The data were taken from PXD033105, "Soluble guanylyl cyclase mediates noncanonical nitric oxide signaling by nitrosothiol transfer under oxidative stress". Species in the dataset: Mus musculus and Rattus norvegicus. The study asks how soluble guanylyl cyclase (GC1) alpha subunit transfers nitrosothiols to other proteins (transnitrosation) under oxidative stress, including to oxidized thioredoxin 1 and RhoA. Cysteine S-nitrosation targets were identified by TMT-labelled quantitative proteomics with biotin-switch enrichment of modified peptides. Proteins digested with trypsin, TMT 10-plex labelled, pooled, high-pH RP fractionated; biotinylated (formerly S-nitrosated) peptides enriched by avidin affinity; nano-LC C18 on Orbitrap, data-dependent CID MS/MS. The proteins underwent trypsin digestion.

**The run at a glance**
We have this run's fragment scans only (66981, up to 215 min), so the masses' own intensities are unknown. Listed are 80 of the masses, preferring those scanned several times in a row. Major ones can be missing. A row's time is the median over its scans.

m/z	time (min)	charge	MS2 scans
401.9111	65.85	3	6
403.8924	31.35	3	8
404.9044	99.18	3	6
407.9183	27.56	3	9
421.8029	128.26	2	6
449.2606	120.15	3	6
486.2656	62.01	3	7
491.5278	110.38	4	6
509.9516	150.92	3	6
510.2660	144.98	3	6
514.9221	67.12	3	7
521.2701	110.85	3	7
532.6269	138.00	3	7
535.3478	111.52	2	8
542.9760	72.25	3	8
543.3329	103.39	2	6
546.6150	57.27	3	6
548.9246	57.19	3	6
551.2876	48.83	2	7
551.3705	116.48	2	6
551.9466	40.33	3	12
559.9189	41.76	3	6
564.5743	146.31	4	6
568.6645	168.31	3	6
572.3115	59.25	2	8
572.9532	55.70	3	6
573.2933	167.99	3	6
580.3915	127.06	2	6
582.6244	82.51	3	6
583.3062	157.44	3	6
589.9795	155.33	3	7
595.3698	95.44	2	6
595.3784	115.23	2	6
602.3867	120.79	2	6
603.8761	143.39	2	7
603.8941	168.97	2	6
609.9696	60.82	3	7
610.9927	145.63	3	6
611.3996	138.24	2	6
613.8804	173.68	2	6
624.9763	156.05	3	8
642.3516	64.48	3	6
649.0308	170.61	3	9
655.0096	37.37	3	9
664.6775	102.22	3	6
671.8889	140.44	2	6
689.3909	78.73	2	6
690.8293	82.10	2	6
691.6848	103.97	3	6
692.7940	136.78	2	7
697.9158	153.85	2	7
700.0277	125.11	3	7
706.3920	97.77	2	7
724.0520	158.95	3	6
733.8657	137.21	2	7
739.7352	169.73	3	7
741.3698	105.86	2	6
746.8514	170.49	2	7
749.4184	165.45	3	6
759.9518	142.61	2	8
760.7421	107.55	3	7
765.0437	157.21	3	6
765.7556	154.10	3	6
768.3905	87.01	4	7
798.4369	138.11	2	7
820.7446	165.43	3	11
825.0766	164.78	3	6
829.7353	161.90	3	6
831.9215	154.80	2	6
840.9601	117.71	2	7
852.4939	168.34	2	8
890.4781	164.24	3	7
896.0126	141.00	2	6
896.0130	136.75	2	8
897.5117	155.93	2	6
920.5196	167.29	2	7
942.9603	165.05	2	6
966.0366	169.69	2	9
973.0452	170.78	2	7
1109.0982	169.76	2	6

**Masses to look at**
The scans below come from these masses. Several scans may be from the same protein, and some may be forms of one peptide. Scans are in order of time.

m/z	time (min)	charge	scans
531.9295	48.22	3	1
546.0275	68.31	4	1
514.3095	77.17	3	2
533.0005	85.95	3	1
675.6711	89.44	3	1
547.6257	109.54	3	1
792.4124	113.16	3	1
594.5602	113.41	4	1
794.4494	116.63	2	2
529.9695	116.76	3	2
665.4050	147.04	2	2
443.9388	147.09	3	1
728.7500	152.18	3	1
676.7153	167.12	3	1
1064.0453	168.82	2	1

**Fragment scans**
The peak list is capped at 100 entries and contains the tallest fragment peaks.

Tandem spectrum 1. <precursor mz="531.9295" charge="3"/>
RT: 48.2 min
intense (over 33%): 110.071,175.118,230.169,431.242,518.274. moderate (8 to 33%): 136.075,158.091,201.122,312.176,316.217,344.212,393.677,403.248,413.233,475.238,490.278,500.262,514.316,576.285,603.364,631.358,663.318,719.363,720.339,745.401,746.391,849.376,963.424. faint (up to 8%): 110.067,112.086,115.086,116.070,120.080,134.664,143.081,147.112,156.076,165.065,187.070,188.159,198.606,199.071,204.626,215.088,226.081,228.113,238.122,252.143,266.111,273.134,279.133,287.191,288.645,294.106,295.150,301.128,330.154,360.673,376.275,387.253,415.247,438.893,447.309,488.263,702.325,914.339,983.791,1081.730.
Assignment: [+229.1629]-NSSINEGSTYHR (99%)
Protein: Protein phosphatase 1 regulatory subunit 12A (Ppp1r12a, Q10728, Rattus norvegicus)
Assigned peaks: imm. H = 110.071, imm. R-NH3 = 112.086, imm. Y = 136.075, y1-NH3 = 158.091, y1 = 175.118, EG internal = 187.070, SI internal = 201.122, intact tag = 230.169, y3²⁺ = 238.122, YH-CO internal = 273.134, y4²⁺ = 288.645, y2-NH3 = 295.150, YH internal = 301.128, y2 = 312.176, a1 = 316.217, b1 = 344.212, y6²⁺ = 360.673, a2 = 403.248, b2-H2O = 413.233, b2 = 431.242, y3 = 475.238, a3 = 490.278, b3-H2O = 500.262, b3 = 518.274, y4 = 576.285, a4 = 603.364, b4 = 631.358, y5 = 663.318, y6-H2O = 702.325, y6 = 720.339, b5 = 745.401, y7 = 849.376, y8 = 963.424

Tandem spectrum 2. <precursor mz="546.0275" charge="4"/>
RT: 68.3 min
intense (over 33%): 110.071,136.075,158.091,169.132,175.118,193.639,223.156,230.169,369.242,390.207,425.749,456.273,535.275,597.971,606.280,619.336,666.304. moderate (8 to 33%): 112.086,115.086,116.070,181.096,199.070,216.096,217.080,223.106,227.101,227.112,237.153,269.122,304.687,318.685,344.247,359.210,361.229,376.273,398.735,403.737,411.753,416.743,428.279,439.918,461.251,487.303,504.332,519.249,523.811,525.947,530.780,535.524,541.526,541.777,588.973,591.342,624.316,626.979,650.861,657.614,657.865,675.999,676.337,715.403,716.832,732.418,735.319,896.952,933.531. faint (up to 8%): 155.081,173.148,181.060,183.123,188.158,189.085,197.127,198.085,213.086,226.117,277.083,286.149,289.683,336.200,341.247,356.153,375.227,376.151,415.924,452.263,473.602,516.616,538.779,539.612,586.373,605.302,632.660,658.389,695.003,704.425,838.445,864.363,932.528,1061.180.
Assignment: [+229.1629]-RSYLTPVRDEESESQR (90%)
Protein: Protein phosphatase 1 regulatory subunit 12A (Ppp1r12a, Q10728, Rattus norvegicus)
Assigned peaks: imm. R-NH3 = 112.086, imm. Y = 136.075, y1-NH3 = 158.091, PV-CO internal = 169.132, y1 = 175.118, ES-CO internal = 189.085, b1²⁺ = 193.639, PV internal = 197.127, SQ-H2O internal = 198.085, ES-H2O internal = 199.070, SQ internal = 216.096, ES internal = 217.080, intact tag = 230.169, b2²⁺ = 237.153, y2-NH3 = 286.149, b3²⁺ = 318.685, b4²⁺ = 375.227, y3 = 390.207, b5-H2O²⁺ = 416.743, b5²⁺ = 425.749, b9³⁺ = 439.918, b2-NH3 = 456.273, y4 = 519.249, b7²⁺ = 523.811, b11³⁺ = 525.947, precursor-H2O⁴⁺ = 541.526, precursor-NH3⁴⁺ = 541.777, b13³⁺ = 597.971, y5 = 606.280, b3-NH3 = 619.336, b14³⁺ = 626.979, b9-NH3²⁺ = 650.861, y11²⁺ = 666.304, y12²⁺ = 716.832, b4-NH3 = 732.418, y6 = 735.319, y7 = 864.363

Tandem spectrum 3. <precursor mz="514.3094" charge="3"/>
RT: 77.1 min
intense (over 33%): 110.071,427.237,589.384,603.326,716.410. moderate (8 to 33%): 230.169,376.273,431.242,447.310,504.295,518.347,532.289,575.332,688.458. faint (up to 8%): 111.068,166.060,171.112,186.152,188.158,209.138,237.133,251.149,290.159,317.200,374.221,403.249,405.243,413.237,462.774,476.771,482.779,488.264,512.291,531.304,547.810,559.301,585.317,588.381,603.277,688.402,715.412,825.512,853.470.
Assignment: [+229.1629]-SGGTALHVAAAK[+229.1629] (99%)
Protein: Protein phosphatase 1 regulatory subunit 12A (Ppp1r12a, Q10728, Rattus norvegicus)
Assigned peaks: imm. H = 110.071, VA internal = 171.112, HV-CO internal = 209.138, intact tag = 230.169, HV internal = 237.133, LH internal = 251.149, b1 = 317.200, b2 = 374.221, y1 = 376.273, a3 = 403.249, b3-H2O = 413.237, b7²⁺ = 427.237, b3 = 431.242, y2 = 447.310, b8²⁺ = 476.771, a4 = 504.295, b9²⁺ = 512.291, y3 = 518.347, b4 = 532.289, b10²⁺ = 547.810, a5 = 575.332, b5-H2O = 585.317, y4 = 589.384, b5 = 603.326, y5 = 688.458, b6 = 716.410, y6 = 825.512, b7 = 853.470

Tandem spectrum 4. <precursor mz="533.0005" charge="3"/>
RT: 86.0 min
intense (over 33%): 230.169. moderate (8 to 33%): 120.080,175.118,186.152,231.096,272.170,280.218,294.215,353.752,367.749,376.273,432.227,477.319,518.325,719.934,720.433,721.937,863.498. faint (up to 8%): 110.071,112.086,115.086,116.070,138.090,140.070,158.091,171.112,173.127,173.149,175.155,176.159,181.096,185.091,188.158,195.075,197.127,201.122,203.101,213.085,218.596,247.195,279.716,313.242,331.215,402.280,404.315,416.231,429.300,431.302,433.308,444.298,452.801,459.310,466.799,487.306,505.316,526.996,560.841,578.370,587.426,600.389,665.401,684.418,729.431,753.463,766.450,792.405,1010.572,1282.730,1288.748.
Assignment: [+229.1629]-K[+229.1629]FPTSTTK[+229.1629] (99%)
Protein: Protein phosphatase 1 regulatory subunit 12A (Ppp1r12a, Q10728, Rattus norvegicus)
Assigned peaks: imm. F = 120.080, intact tag = 230.169, b1²⁺ = 294.215, b2²⁺ = 367.749, y1 = 376.273, y2-H2O = 459.310, b4²⁺ = 466.799, y2 = 477.319, precursor-H2O³⁺ = 526.996, b6²⁺ = 560.841, y3 = 578.370, b1 = 587.426, y4 = 665.401, y5 = 766.450, y6 = 863.498, y7 = 1010.572

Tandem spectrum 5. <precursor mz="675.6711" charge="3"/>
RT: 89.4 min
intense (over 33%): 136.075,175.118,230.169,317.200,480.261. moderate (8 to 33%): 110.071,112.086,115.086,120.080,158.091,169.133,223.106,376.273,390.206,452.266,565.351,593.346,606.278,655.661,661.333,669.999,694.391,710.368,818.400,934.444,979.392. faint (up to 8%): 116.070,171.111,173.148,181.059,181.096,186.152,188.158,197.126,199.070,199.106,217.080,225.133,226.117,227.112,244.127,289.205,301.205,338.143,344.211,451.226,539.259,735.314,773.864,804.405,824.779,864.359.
Compared with scan 2, this peptide measures about 156.09 Da lighter. Recurring here: that scan's y1, y3, y5, y6 and y7.
Assignment: [+229.1629]-SYLTPVRDEESESQR (99%)
Protein: Protein phosphatase 1 regulatory subunit 12A (Ppp1r12a, Q10728, Rattus norvegicus)
Assigned peaks: imm. R-NH3 = 112.086, imm. Y = 136.075, y1-NH3 = 158.091, PV-CO internal = 169.133, TP-CO internal = 171.111, y1 = 175.118, TP-H2O internal = 181.096, PV internal = 197.126, ES-H2O internal = 199.070, TP internal = 199.106, ES internal = 217.080, intact tag = 230.169, a1 = 289.205, b1 = 317.200, y3 = 390.206, a2 = 452.266, b2 = 480.261, a3 = 565.351, b3 = 593.346, y5 = 606.278, precursor-NH3³⁺ = 669.999, b4 = 694.391, b10²⁺ = 710.368, y6 = 735.314, b12²⁺ = 818.400, y7 = 864.359, y8 = 979.392

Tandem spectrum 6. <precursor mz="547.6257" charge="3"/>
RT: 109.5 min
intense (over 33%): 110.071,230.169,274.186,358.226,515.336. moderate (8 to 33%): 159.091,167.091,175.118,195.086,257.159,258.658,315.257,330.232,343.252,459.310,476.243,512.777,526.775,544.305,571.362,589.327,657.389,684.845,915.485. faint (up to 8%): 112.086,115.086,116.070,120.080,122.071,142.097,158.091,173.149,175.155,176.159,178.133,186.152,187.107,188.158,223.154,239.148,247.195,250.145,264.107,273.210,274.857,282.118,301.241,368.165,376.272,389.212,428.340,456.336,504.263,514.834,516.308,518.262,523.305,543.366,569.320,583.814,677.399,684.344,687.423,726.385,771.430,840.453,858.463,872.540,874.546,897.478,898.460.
Assignment: [+229.1629]-QWLNSGHISDVR (99%)
Protein: Protein phosphatase 1 regulatory subunit 12A (Ppp1r12a, Q10728, Rattus norvegicus)
Assigned peaks: imm. H = 110.071, imm. R-NH3 = 112.086, y1-NH3 = 158.091, imm. W = 159.091, GH-CO internal = 167.091, y1 = 175.118, GH internal = 195.086, intact tag = 230.169, y2-NH3 = 257.159, SGH-H2O internal = 264.107, y2 = 274.186, SGH internal = 282.118, a1 = 330.232, b1 = 358.226, y3 = 389.212, y4 = 476.243, a2 = 516.308, b7-NH3²⁺ = 518.262, b7²⁺ = 526.775, b2 = 544.305, y5 = 589.327, b3 = 657.389, b10²⁺ = 684.344, b10²⁺+i = 684.845, y6 = 726.385, b4 = 771.430, b5-H2O = 840.453, b5 = 858.463, b6-H2O = 897.478, b6-NH3 = 898.460, b6 = 915.485

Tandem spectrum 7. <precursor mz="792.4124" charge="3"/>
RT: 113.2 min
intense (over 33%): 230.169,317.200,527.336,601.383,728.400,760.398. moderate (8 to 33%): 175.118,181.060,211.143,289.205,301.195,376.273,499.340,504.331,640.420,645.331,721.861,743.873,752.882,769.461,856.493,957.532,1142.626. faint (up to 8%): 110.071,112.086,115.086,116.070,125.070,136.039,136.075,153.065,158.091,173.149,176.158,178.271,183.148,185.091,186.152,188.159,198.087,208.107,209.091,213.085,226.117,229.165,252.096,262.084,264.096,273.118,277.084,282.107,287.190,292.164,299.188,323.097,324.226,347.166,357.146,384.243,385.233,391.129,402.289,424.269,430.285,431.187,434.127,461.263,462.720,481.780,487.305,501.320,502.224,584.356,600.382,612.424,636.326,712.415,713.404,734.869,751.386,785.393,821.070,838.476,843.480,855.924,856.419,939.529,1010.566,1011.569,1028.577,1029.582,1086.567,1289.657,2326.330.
Assignment: [+229.1629]-SPLIESTANM[+15.9949]ENNQPQK[+229.1629] (99%)
Protein: Protein phosphatase 1 regulatory subunit 12A (Ppp1r12a, Q10728, Rattus norvegicus)
Assigned peaks: PL-CO internal = 183.148, PL internal = 211.143, QP internal = 226.117, intact tag = 230.169, NM[+15.9949] internal = 262.084, M[+15.9949]E internal = 277.084, a1 = 289.205, y3²⁺ = 301.195, b1 = 317.200, PLI internal = 324.226, y1 = 376.273, NM[+15.9949]E internal = 391.129, y2-NH3 = 487.305, a3 = 499.340, y2 = 504.331, b3 = 527.336, y3-NH3 = 584.356, y3 = 601.383, a4 = 612.424, b4 = 640.420, y4-NH3 = 712.415, b5 = 769.461, b6-H2O = 838.476, y5 = 843.480, b6 = 856.493, b7-H2O = 939.529, b7 = 957.532, b8-H2O = 1010.566, b8 = 1028.577, b8+i = 1029.582, y7 = 1086.567, b9 = 1142.626, b10 = 1289.657

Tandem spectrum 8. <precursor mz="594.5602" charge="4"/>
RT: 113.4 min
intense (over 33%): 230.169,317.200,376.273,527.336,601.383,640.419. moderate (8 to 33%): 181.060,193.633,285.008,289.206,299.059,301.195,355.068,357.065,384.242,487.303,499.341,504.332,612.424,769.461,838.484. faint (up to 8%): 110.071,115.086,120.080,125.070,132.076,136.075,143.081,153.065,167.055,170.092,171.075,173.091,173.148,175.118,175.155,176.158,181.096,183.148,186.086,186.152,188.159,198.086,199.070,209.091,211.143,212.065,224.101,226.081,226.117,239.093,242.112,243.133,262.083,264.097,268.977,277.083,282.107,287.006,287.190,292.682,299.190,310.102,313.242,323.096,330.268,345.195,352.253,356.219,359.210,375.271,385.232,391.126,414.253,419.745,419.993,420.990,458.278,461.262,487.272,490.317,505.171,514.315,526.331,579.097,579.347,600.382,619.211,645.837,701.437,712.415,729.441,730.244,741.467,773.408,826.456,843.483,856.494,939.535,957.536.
The same neutral mass as scan 7, in a different charge state and at about the same time. Shared peaks include scan 7's b5, b6, b7, y1, y2, y3, y3²⁺ and y5.
Assignment: [+229.1629]-SPLIESTANM[+15.9949]ENNQPQK[+229.1629] (99%)
Protein: Protein phosphatase 1 regulatory subunit 12A (Ppp1r12a, Q10728, Rattus norvegicus)
Assigned peaks: TA internal = 173.091, PL-CO internal = 183.148, AN internal = 186.086, PL internal = 211.143, QP internal = 226.117, intact tag = 230.169, IE internal = 243.133, NM[+15.9949] internal = 262.083, M[+15.9949]E internal = 277.083, a1 = 289.206, y3-NH3²⁺ = 292.682, y3²⁺ = 301.195, b1 = 317.200, y1 = 376.273, NM[+15.9949]E internal = 391.126, b2 = 414.253, y2-NH3 = 487.303, a3 = 499.341, y2 = 504.332, NM[+15.9949]EN internal = 505.171, b3 = 527.336, y3 = 601.383, a4 = 612.424, b4 = 640.419, y4-NH3 = 712.415, y4 = 729.441, a5 = 741.467, b5 = 769.461, y5-NH3 = 826.456, b6-H2O = 838.484, y5 = 843.483, b6 = 856.494, b7-H2O = 939.535, b7 = 957.536

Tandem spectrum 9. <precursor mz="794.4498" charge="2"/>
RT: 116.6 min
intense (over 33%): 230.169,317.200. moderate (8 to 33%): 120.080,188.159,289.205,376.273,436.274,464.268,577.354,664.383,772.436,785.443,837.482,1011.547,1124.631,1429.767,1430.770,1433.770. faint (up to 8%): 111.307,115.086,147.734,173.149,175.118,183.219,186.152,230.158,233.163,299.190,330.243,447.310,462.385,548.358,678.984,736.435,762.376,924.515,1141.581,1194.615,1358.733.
Assignment: [+229.1629]-SFLSSTSTTAK[+229.1629] (99%)
Protein: Protein phosphatase 1 regulatory subunit 12A (Ppp1r12a, Q10728, Rattus norvegicus)
Assigned peaks: imm. F = 120.080, intact tag = 230.169, a1 = 289.205, b1 = 317.200, y1 = 376.273, a2 = 436.274, y2 = 447.310, b2 = 464.268, y3 = 548.358, b3 = 577.354, b4 = 664.383, y5 = 736.435, precursor-H2O²⁺ = 785.443, y6 = 837.482, y7 = 924.515, y8 = 1011.547, y9 = 1124.631, b9 = 1141.581, b10-H2O = 1194.615

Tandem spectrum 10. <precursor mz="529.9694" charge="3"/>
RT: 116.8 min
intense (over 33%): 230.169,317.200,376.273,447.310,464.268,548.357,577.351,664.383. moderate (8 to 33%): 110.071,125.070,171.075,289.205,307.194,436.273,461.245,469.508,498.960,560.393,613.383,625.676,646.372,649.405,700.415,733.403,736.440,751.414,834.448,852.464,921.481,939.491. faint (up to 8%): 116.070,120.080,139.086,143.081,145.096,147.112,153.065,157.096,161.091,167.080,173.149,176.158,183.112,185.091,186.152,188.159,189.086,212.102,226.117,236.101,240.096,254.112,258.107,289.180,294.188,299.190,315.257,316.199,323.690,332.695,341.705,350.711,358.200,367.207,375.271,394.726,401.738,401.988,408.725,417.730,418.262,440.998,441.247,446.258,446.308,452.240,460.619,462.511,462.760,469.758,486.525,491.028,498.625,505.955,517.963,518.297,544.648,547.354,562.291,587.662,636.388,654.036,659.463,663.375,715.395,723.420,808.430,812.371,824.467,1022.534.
The same neutral mass as scan 9, at another charge and at about the same time. Recurring here: scan 9's b1, b2, b3, b4, y1, y2, y3 and y5.
Assignment: [+229.1629]-SFLSSTSTTAK[+229.1629] (99%)
Protein: Protein phosphatase 1 regulatory subunit 12A (Ppp1r12a, Q10728, Rattus norvegicus)
Assigned peaks: imm. F = 120.080, ST-CO internal = 161.091, ST-H2O internal = 171.075, ST internal = 189.086, intact tag = 230.169, a1 = 289.205, y4-H2O²⁺ = 316.199, b1 = 317.200, y1 = 376.273, a2 = 436.273, b2-H2O = 446.258, y2 = 447.310, y7²⁺ = 462.760, b2 = 464.268, y3 = 548.357, b3 = 577.351, a4 = 636.388, b4-H2O = 646.372, y4 = 649.405, b4 = 664.383, a5 = 723.420, b5-H2O = 733.403, y5 = 736.440, b5 = 751.414, a6 = 824.467, b6-H2O = 834.448, b6 = 852.464, b7-H2O = 921.481, b7 = 939.491, b8-H2O = 1022.534

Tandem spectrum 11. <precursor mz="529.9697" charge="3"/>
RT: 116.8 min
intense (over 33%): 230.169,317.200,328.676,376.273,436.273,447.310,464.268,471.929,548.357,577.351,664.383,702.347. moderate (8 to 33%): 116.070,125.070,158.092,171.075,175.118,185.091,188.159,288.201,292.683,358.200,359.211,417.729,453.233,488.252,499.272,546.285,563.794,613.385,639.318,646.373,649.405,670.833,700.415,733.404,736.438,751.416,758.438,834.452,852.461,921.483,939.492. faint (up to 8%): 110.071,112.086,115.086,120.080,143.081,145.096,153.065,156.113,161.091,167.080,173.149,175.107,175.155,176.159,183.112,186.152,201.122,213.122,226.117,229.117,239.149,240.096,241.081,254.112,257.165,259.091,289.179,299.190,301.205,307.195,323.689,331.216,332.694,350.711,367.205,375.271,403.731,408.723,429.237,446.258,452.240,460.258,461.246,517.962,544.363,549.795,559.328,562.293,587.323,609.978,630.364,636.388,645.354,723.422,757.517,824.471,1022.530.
Same precursor as scan 10 and at about the same time. Shared peaks include that scan's b5, b6, b7, y1, y2, y3, y4 and y5.
Assignment: [+229.1629]-SFLSSTSTTAK[+229.1629] (99%)
Protein: Protein phosphatase 1 regulatory subunit 12A (Ppp1r12a, Q10728, Rattus norvegicus)
Assigned peaks: imm. F = 120.080, LS-H2O internal = 183.112, LS internal = 201.122, intact tag = 230.169, b1 = 317.200, y1 = 376.273, a2 = 436.273, b2-H2O = 446.258, y2 = 447.310, b2 = 464.268, y3 = 548.357, b3 = 577.351, a4 = 636.388, b4-H2O = 646.373, y4 = 649.405, b4 = 664.383, a5 = 723.422, b5-H2O = 733.404, y5 = 736.438, b5 = 751.416, a6 = 824.471, b6-H2O = 834.452, b6 = 852.461, b7-H2O = 921.483, b7 = 939.492, b8-H2O = 1022.530

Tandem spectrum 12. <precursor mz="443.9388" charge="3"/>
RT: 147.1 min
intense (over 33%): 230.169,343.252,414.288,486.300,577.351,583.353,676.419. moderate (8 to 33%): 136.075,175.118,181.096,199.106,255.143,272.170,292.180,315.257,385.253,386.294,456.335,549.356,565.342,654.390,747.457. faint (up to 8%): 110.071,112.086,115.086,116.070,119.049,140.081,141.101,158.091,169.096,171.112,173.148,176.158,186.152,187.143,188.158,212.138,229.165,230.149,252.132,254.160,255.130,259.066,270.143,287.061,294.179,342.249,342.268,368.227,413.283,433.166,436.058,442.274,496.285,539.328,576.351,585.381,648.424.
Assignment: [+229.1629]-LAYVAPTIPR (99%)
Protein: Protein phosphatase 1 regulatory subunit 12A (Ppp1r12a, Q10728, Rattus norvegicus)
Assigned peaks: imm. R-NH3 = 112.086, imm. Y = 136.075, AP-CO internal = 141.101, y1-NH3 = 158.091, AP internal = 169.096, VA internal = 171.112, y1 = 175.118, PT-H2O internal = 181.096, PT internal = 199.106, intact tag = 230.169, APT-H2O internal = 252.132, y2-H2O = 254.160, y2-NH3 = 255.143, APT internal = 270.143, y2 = 272.170, y5²⁺ = 292.180, a1 = 315.257, b1 = 343.252, y3-NH3 = 368.227, y3 = 385.253, a2 = 386.294, b2 = 414.288, y4 = 486.300, a3 = 549.356, y5-H2O = 565.342, b3 = 577.351, y5 = 583.353, a4 = 648.424, y6 = 654.390, b4 = 676.419, b5 = 747.457

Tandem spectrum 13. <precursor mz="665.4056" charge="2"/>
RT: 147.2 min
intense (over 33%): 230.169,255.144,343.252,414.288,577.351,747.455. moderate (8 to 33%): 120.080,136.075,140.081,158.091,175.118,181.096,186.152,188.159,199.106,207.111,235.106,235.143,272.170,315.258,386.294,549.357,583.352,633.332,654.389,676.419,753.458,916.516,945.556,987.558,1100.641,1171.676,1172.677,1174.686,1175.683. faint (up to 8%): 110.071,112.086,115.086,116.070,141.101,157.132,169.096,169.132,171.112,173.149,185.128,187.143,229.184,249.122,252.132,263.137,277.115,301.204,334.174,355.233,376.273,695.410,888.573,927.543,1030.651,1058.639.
Same neutral mass as scan 12, in a different charge state and at about the same time. Shared peaks include scan 12's b2, b3, b4, b5, y1, y2, y5 and y6.
Assignment: [+229.1629]-LAYVAPTIPR (99%)
Protein: Protein phosphatase 1 regulatory subunit 12A (Ppp1r12a, Q10728, Rattus norvegicus)
Assigned peaks: imm. R-NH3 = 112.086, imm. Y = 136.075, AP-CO internal = 141.101, y1-NH3 = 158.091, AP internal = 169.096, VA internal = 171.112, y1 = 175.118, PT-H2O internal = 181.096, PT internal = 199.106, AY-CO internal = 207.111, intact tag = 230.169, AY internal = 235.106, YV-CO internal = 235.143, y2-NH3 = 255.144, YV internal = 263.137, y2 = 272.170, a1 = 315.258, AYV internal = 334.174, b1 = 343.252, a2 = 386.294, b2 = 414.288, a3 = 549.357, b3 = 577.351, y5 = 583.352, y6 = 654.389, b4 = 676.419, b5 = 747.455, y7 = 753.458, y8 = 916.516, b7-H2O = 927.543, b7 = 945.556, y9 = 987.558, b8 = 1058.639

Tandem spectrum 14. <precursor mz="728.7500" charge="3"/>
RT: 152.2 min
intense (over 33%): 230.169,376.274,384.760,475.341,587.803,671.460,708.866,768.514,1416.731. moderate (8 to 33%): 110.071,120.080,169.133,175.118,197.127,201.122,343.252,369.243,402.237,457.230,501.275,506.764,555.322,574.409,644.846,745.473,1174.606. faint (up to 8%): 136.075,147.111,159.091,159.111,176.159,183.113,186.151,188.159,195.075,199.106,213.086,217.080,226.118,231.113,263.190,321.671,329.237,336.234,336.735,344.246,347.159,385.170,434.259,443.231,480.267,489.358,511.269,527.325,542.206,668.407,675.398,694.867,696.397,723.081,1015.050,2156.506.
Assignment: [+229.1629]-RWIGSETDLEPPVVK[+229.1629] (90%)
Protein: Protein phosphatase 1 regulatory subunit 12A (Ppp1r12a, Q10728, Rattus norvegicus)
Assigned peaks: imm. W = 159.091, PV-CO internal = 169.133, PV internal = 197.127, SE internal = 217.080, intact tag = 230.169, y4²⁺ = 336.234, y1 = 376.274, y5²⁺ = 384.760, y2 = 475.341, b2-NH3 = 555.322, y3 = 574.409, b8²⁺ = 587.803, b3-NH3 = 668.407, y4 = 671.460, b10²⁺ = 708.866, y5 = 768.514, b8 = 1174.606, b10 = 1416.731

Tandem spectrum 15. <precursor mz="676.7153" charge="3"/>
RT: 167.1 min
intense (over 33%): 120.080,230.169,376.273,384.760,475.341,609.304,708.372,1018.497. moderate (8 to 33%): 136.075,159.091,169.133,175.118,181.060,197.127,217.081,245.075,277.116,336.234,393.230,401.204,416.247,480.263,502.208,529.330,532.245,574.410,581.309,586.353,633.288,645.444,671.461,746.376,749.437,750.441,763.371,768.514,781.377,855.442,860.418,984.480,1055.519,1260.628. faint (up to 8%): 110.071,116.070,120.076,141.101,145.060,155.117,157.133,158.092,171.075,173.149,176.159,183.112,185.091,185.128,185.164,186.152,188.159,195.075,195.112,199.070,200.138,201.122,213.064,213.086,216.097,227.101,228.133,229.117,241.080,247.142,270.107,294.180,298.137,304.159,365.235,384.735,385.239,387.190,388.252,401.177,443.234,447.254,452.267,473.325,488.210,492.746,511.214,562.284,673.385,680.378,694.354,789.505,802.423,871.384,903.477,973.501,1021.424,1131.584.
Compared with scan 14, this peptide measures about 156.10 Da lighter. Shared peaks include that scan's y1, y2, y3, y4, y4²⁺, y5 and y5²⁺. Moved by the same mass: scan 14's b8 to 1018.497 (b7 here), b10 to 1260.628 (b9 here).
Assignment: [+229.1629]-WIGSETDLEPPVVK[+229.1629] (99%)
Protein: Protein phosphatase 1 regulatory subunit 12A (Ppp1r12a, Q10728, Rattus norvegicus)
Assigned peaks: imm. W = 159.091, intact tag = 230.169, PPV internal = 294.180, y4²⁺ = 336.234, y1 = 376.273, y5²⁺ = 384.760, a1 = 388.252, b1 = 416.247, y2 = 475.341, b2 = 529.330, y3 = 574.410, b3 = 586.353, y4 = 671.461, b4 = 673.385, y5 = 768.514, b5 = 802.423, b6 = 903.477, b7 = 1018.497, b8 = 1131.584, b9 = 1260.628

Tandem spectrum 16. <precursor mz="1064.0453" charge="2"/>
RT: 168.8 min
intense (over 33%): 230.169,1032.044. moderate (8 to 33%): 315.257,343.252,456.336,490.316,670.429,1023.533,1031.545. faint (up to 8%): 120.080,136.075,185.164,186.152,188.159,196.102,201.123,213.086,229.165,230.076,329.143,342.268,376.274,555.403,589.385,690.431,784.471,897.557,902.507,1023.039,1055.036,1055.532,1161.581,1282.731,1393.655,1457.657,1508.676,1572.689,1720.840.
Assignment: [+229.1629]-ILVDNLC[+45.9877]DM[+15.9949]ETVNK[+229.1629] (99%)
Protein: Protein phosphatase 1 regulatory subunit 12A (Ppp1r12a, Q10728, Rattus norvegicus)
Assigned peaks: intact tag = 230.169, a1 = 315.257, VDN internal = 329.143, b1 = 343.252, y1 = 376.274, b2 = 456.336, y2 = 490.316, b3 = 555.403, y3 = 589.385, b4 = 670.429, y4 = 690.431, b5 = 784.471, b6 = 897.557, y6-CH4SO = 902.507, precursor-CH4SO²⁺ = 1032.044, precursor-H2O²⁺ = 1055.036, precursor-NH3²⁺ = 1055.532, b8 = 1161.581, y10-CH4SO = 1393.655, y10 = 1457.657, y11-CH4SO = 1508.676, y11 = 1572.689, y13-CH4SO = 1720.840

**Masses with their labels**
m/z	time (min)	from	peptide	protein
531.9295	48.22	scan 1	[+229.1629]-NSSINEGSTYHR	Ppp1r12a
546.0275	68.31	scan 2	[+229.1629]-RSYLTPVRDEESESQR	Ppp1r12a
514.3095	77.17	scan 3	[+229.1629]-SGGTALHVAAAK[+229.1629]	Ppp1r12a
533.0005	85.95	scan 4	[+229.1629]-K[+229.1629]FPTSTTK[+229.1629]	Ppp1r12a
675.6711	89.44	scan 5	[+229.1629]-SYLTPVRDEESESQR	Ppp1r12a
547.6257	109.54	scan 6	[+229.1629]-QWLNSGHISDVR	Ppp1r12a
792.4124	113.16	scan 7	[+229.1629]-SPLIESTANM[+15.9949]ENNQPQK[+229.1629]	Ppp1r12a
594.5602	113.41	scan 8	[+229.1629]-SPLIESTANM[+15.9949]ENNQPQK[+229.1629]	Ppp1r12a
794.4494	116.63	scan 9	[+229.1629]-SFLSSTSTTAK[+229.1629]	Ppp1r12a
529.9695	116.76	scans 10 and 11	[+229.1629]-SFLSSTSTTAK[+229.1629]	Ppp1r12a
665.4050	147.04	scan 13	[+229.1629]-LAYVAPTIPR	Ppp1r12a
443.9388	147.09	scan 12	[+229.1629]-LAYVAPTIPR	Ppp1r12a
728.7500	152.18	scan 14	[+229.1629]-RWIGSETDLEPPVVK[+229.1629]	Ppp1r12a
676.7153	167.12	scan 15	[+229.1629]-WIGSETDLEPPVVK[+229.1629]	Ppp1r12a
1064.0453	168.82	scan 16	[+229.1629]-ILVDNLC[+45.9877]DM[+15.9949]ETVNK[+229.1629]	Ppp1r12a

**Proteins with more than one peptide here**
- Scans 1, 2, 3, 4, 5, 6, 7, 8, 9, 10, 11, 12, 13, 14, 15 and 16: 12 peptides of Protein phosphatase 1 regulatory subunit 12A (Ppp1r12a, Q10728, Rattus norvegicus). These scans cover residues 16-30, 183-194, 198-209, 250-263, 299-315, 413-420, 494-503, 540-551, 585-595 and 668-683 of its 1032 residues.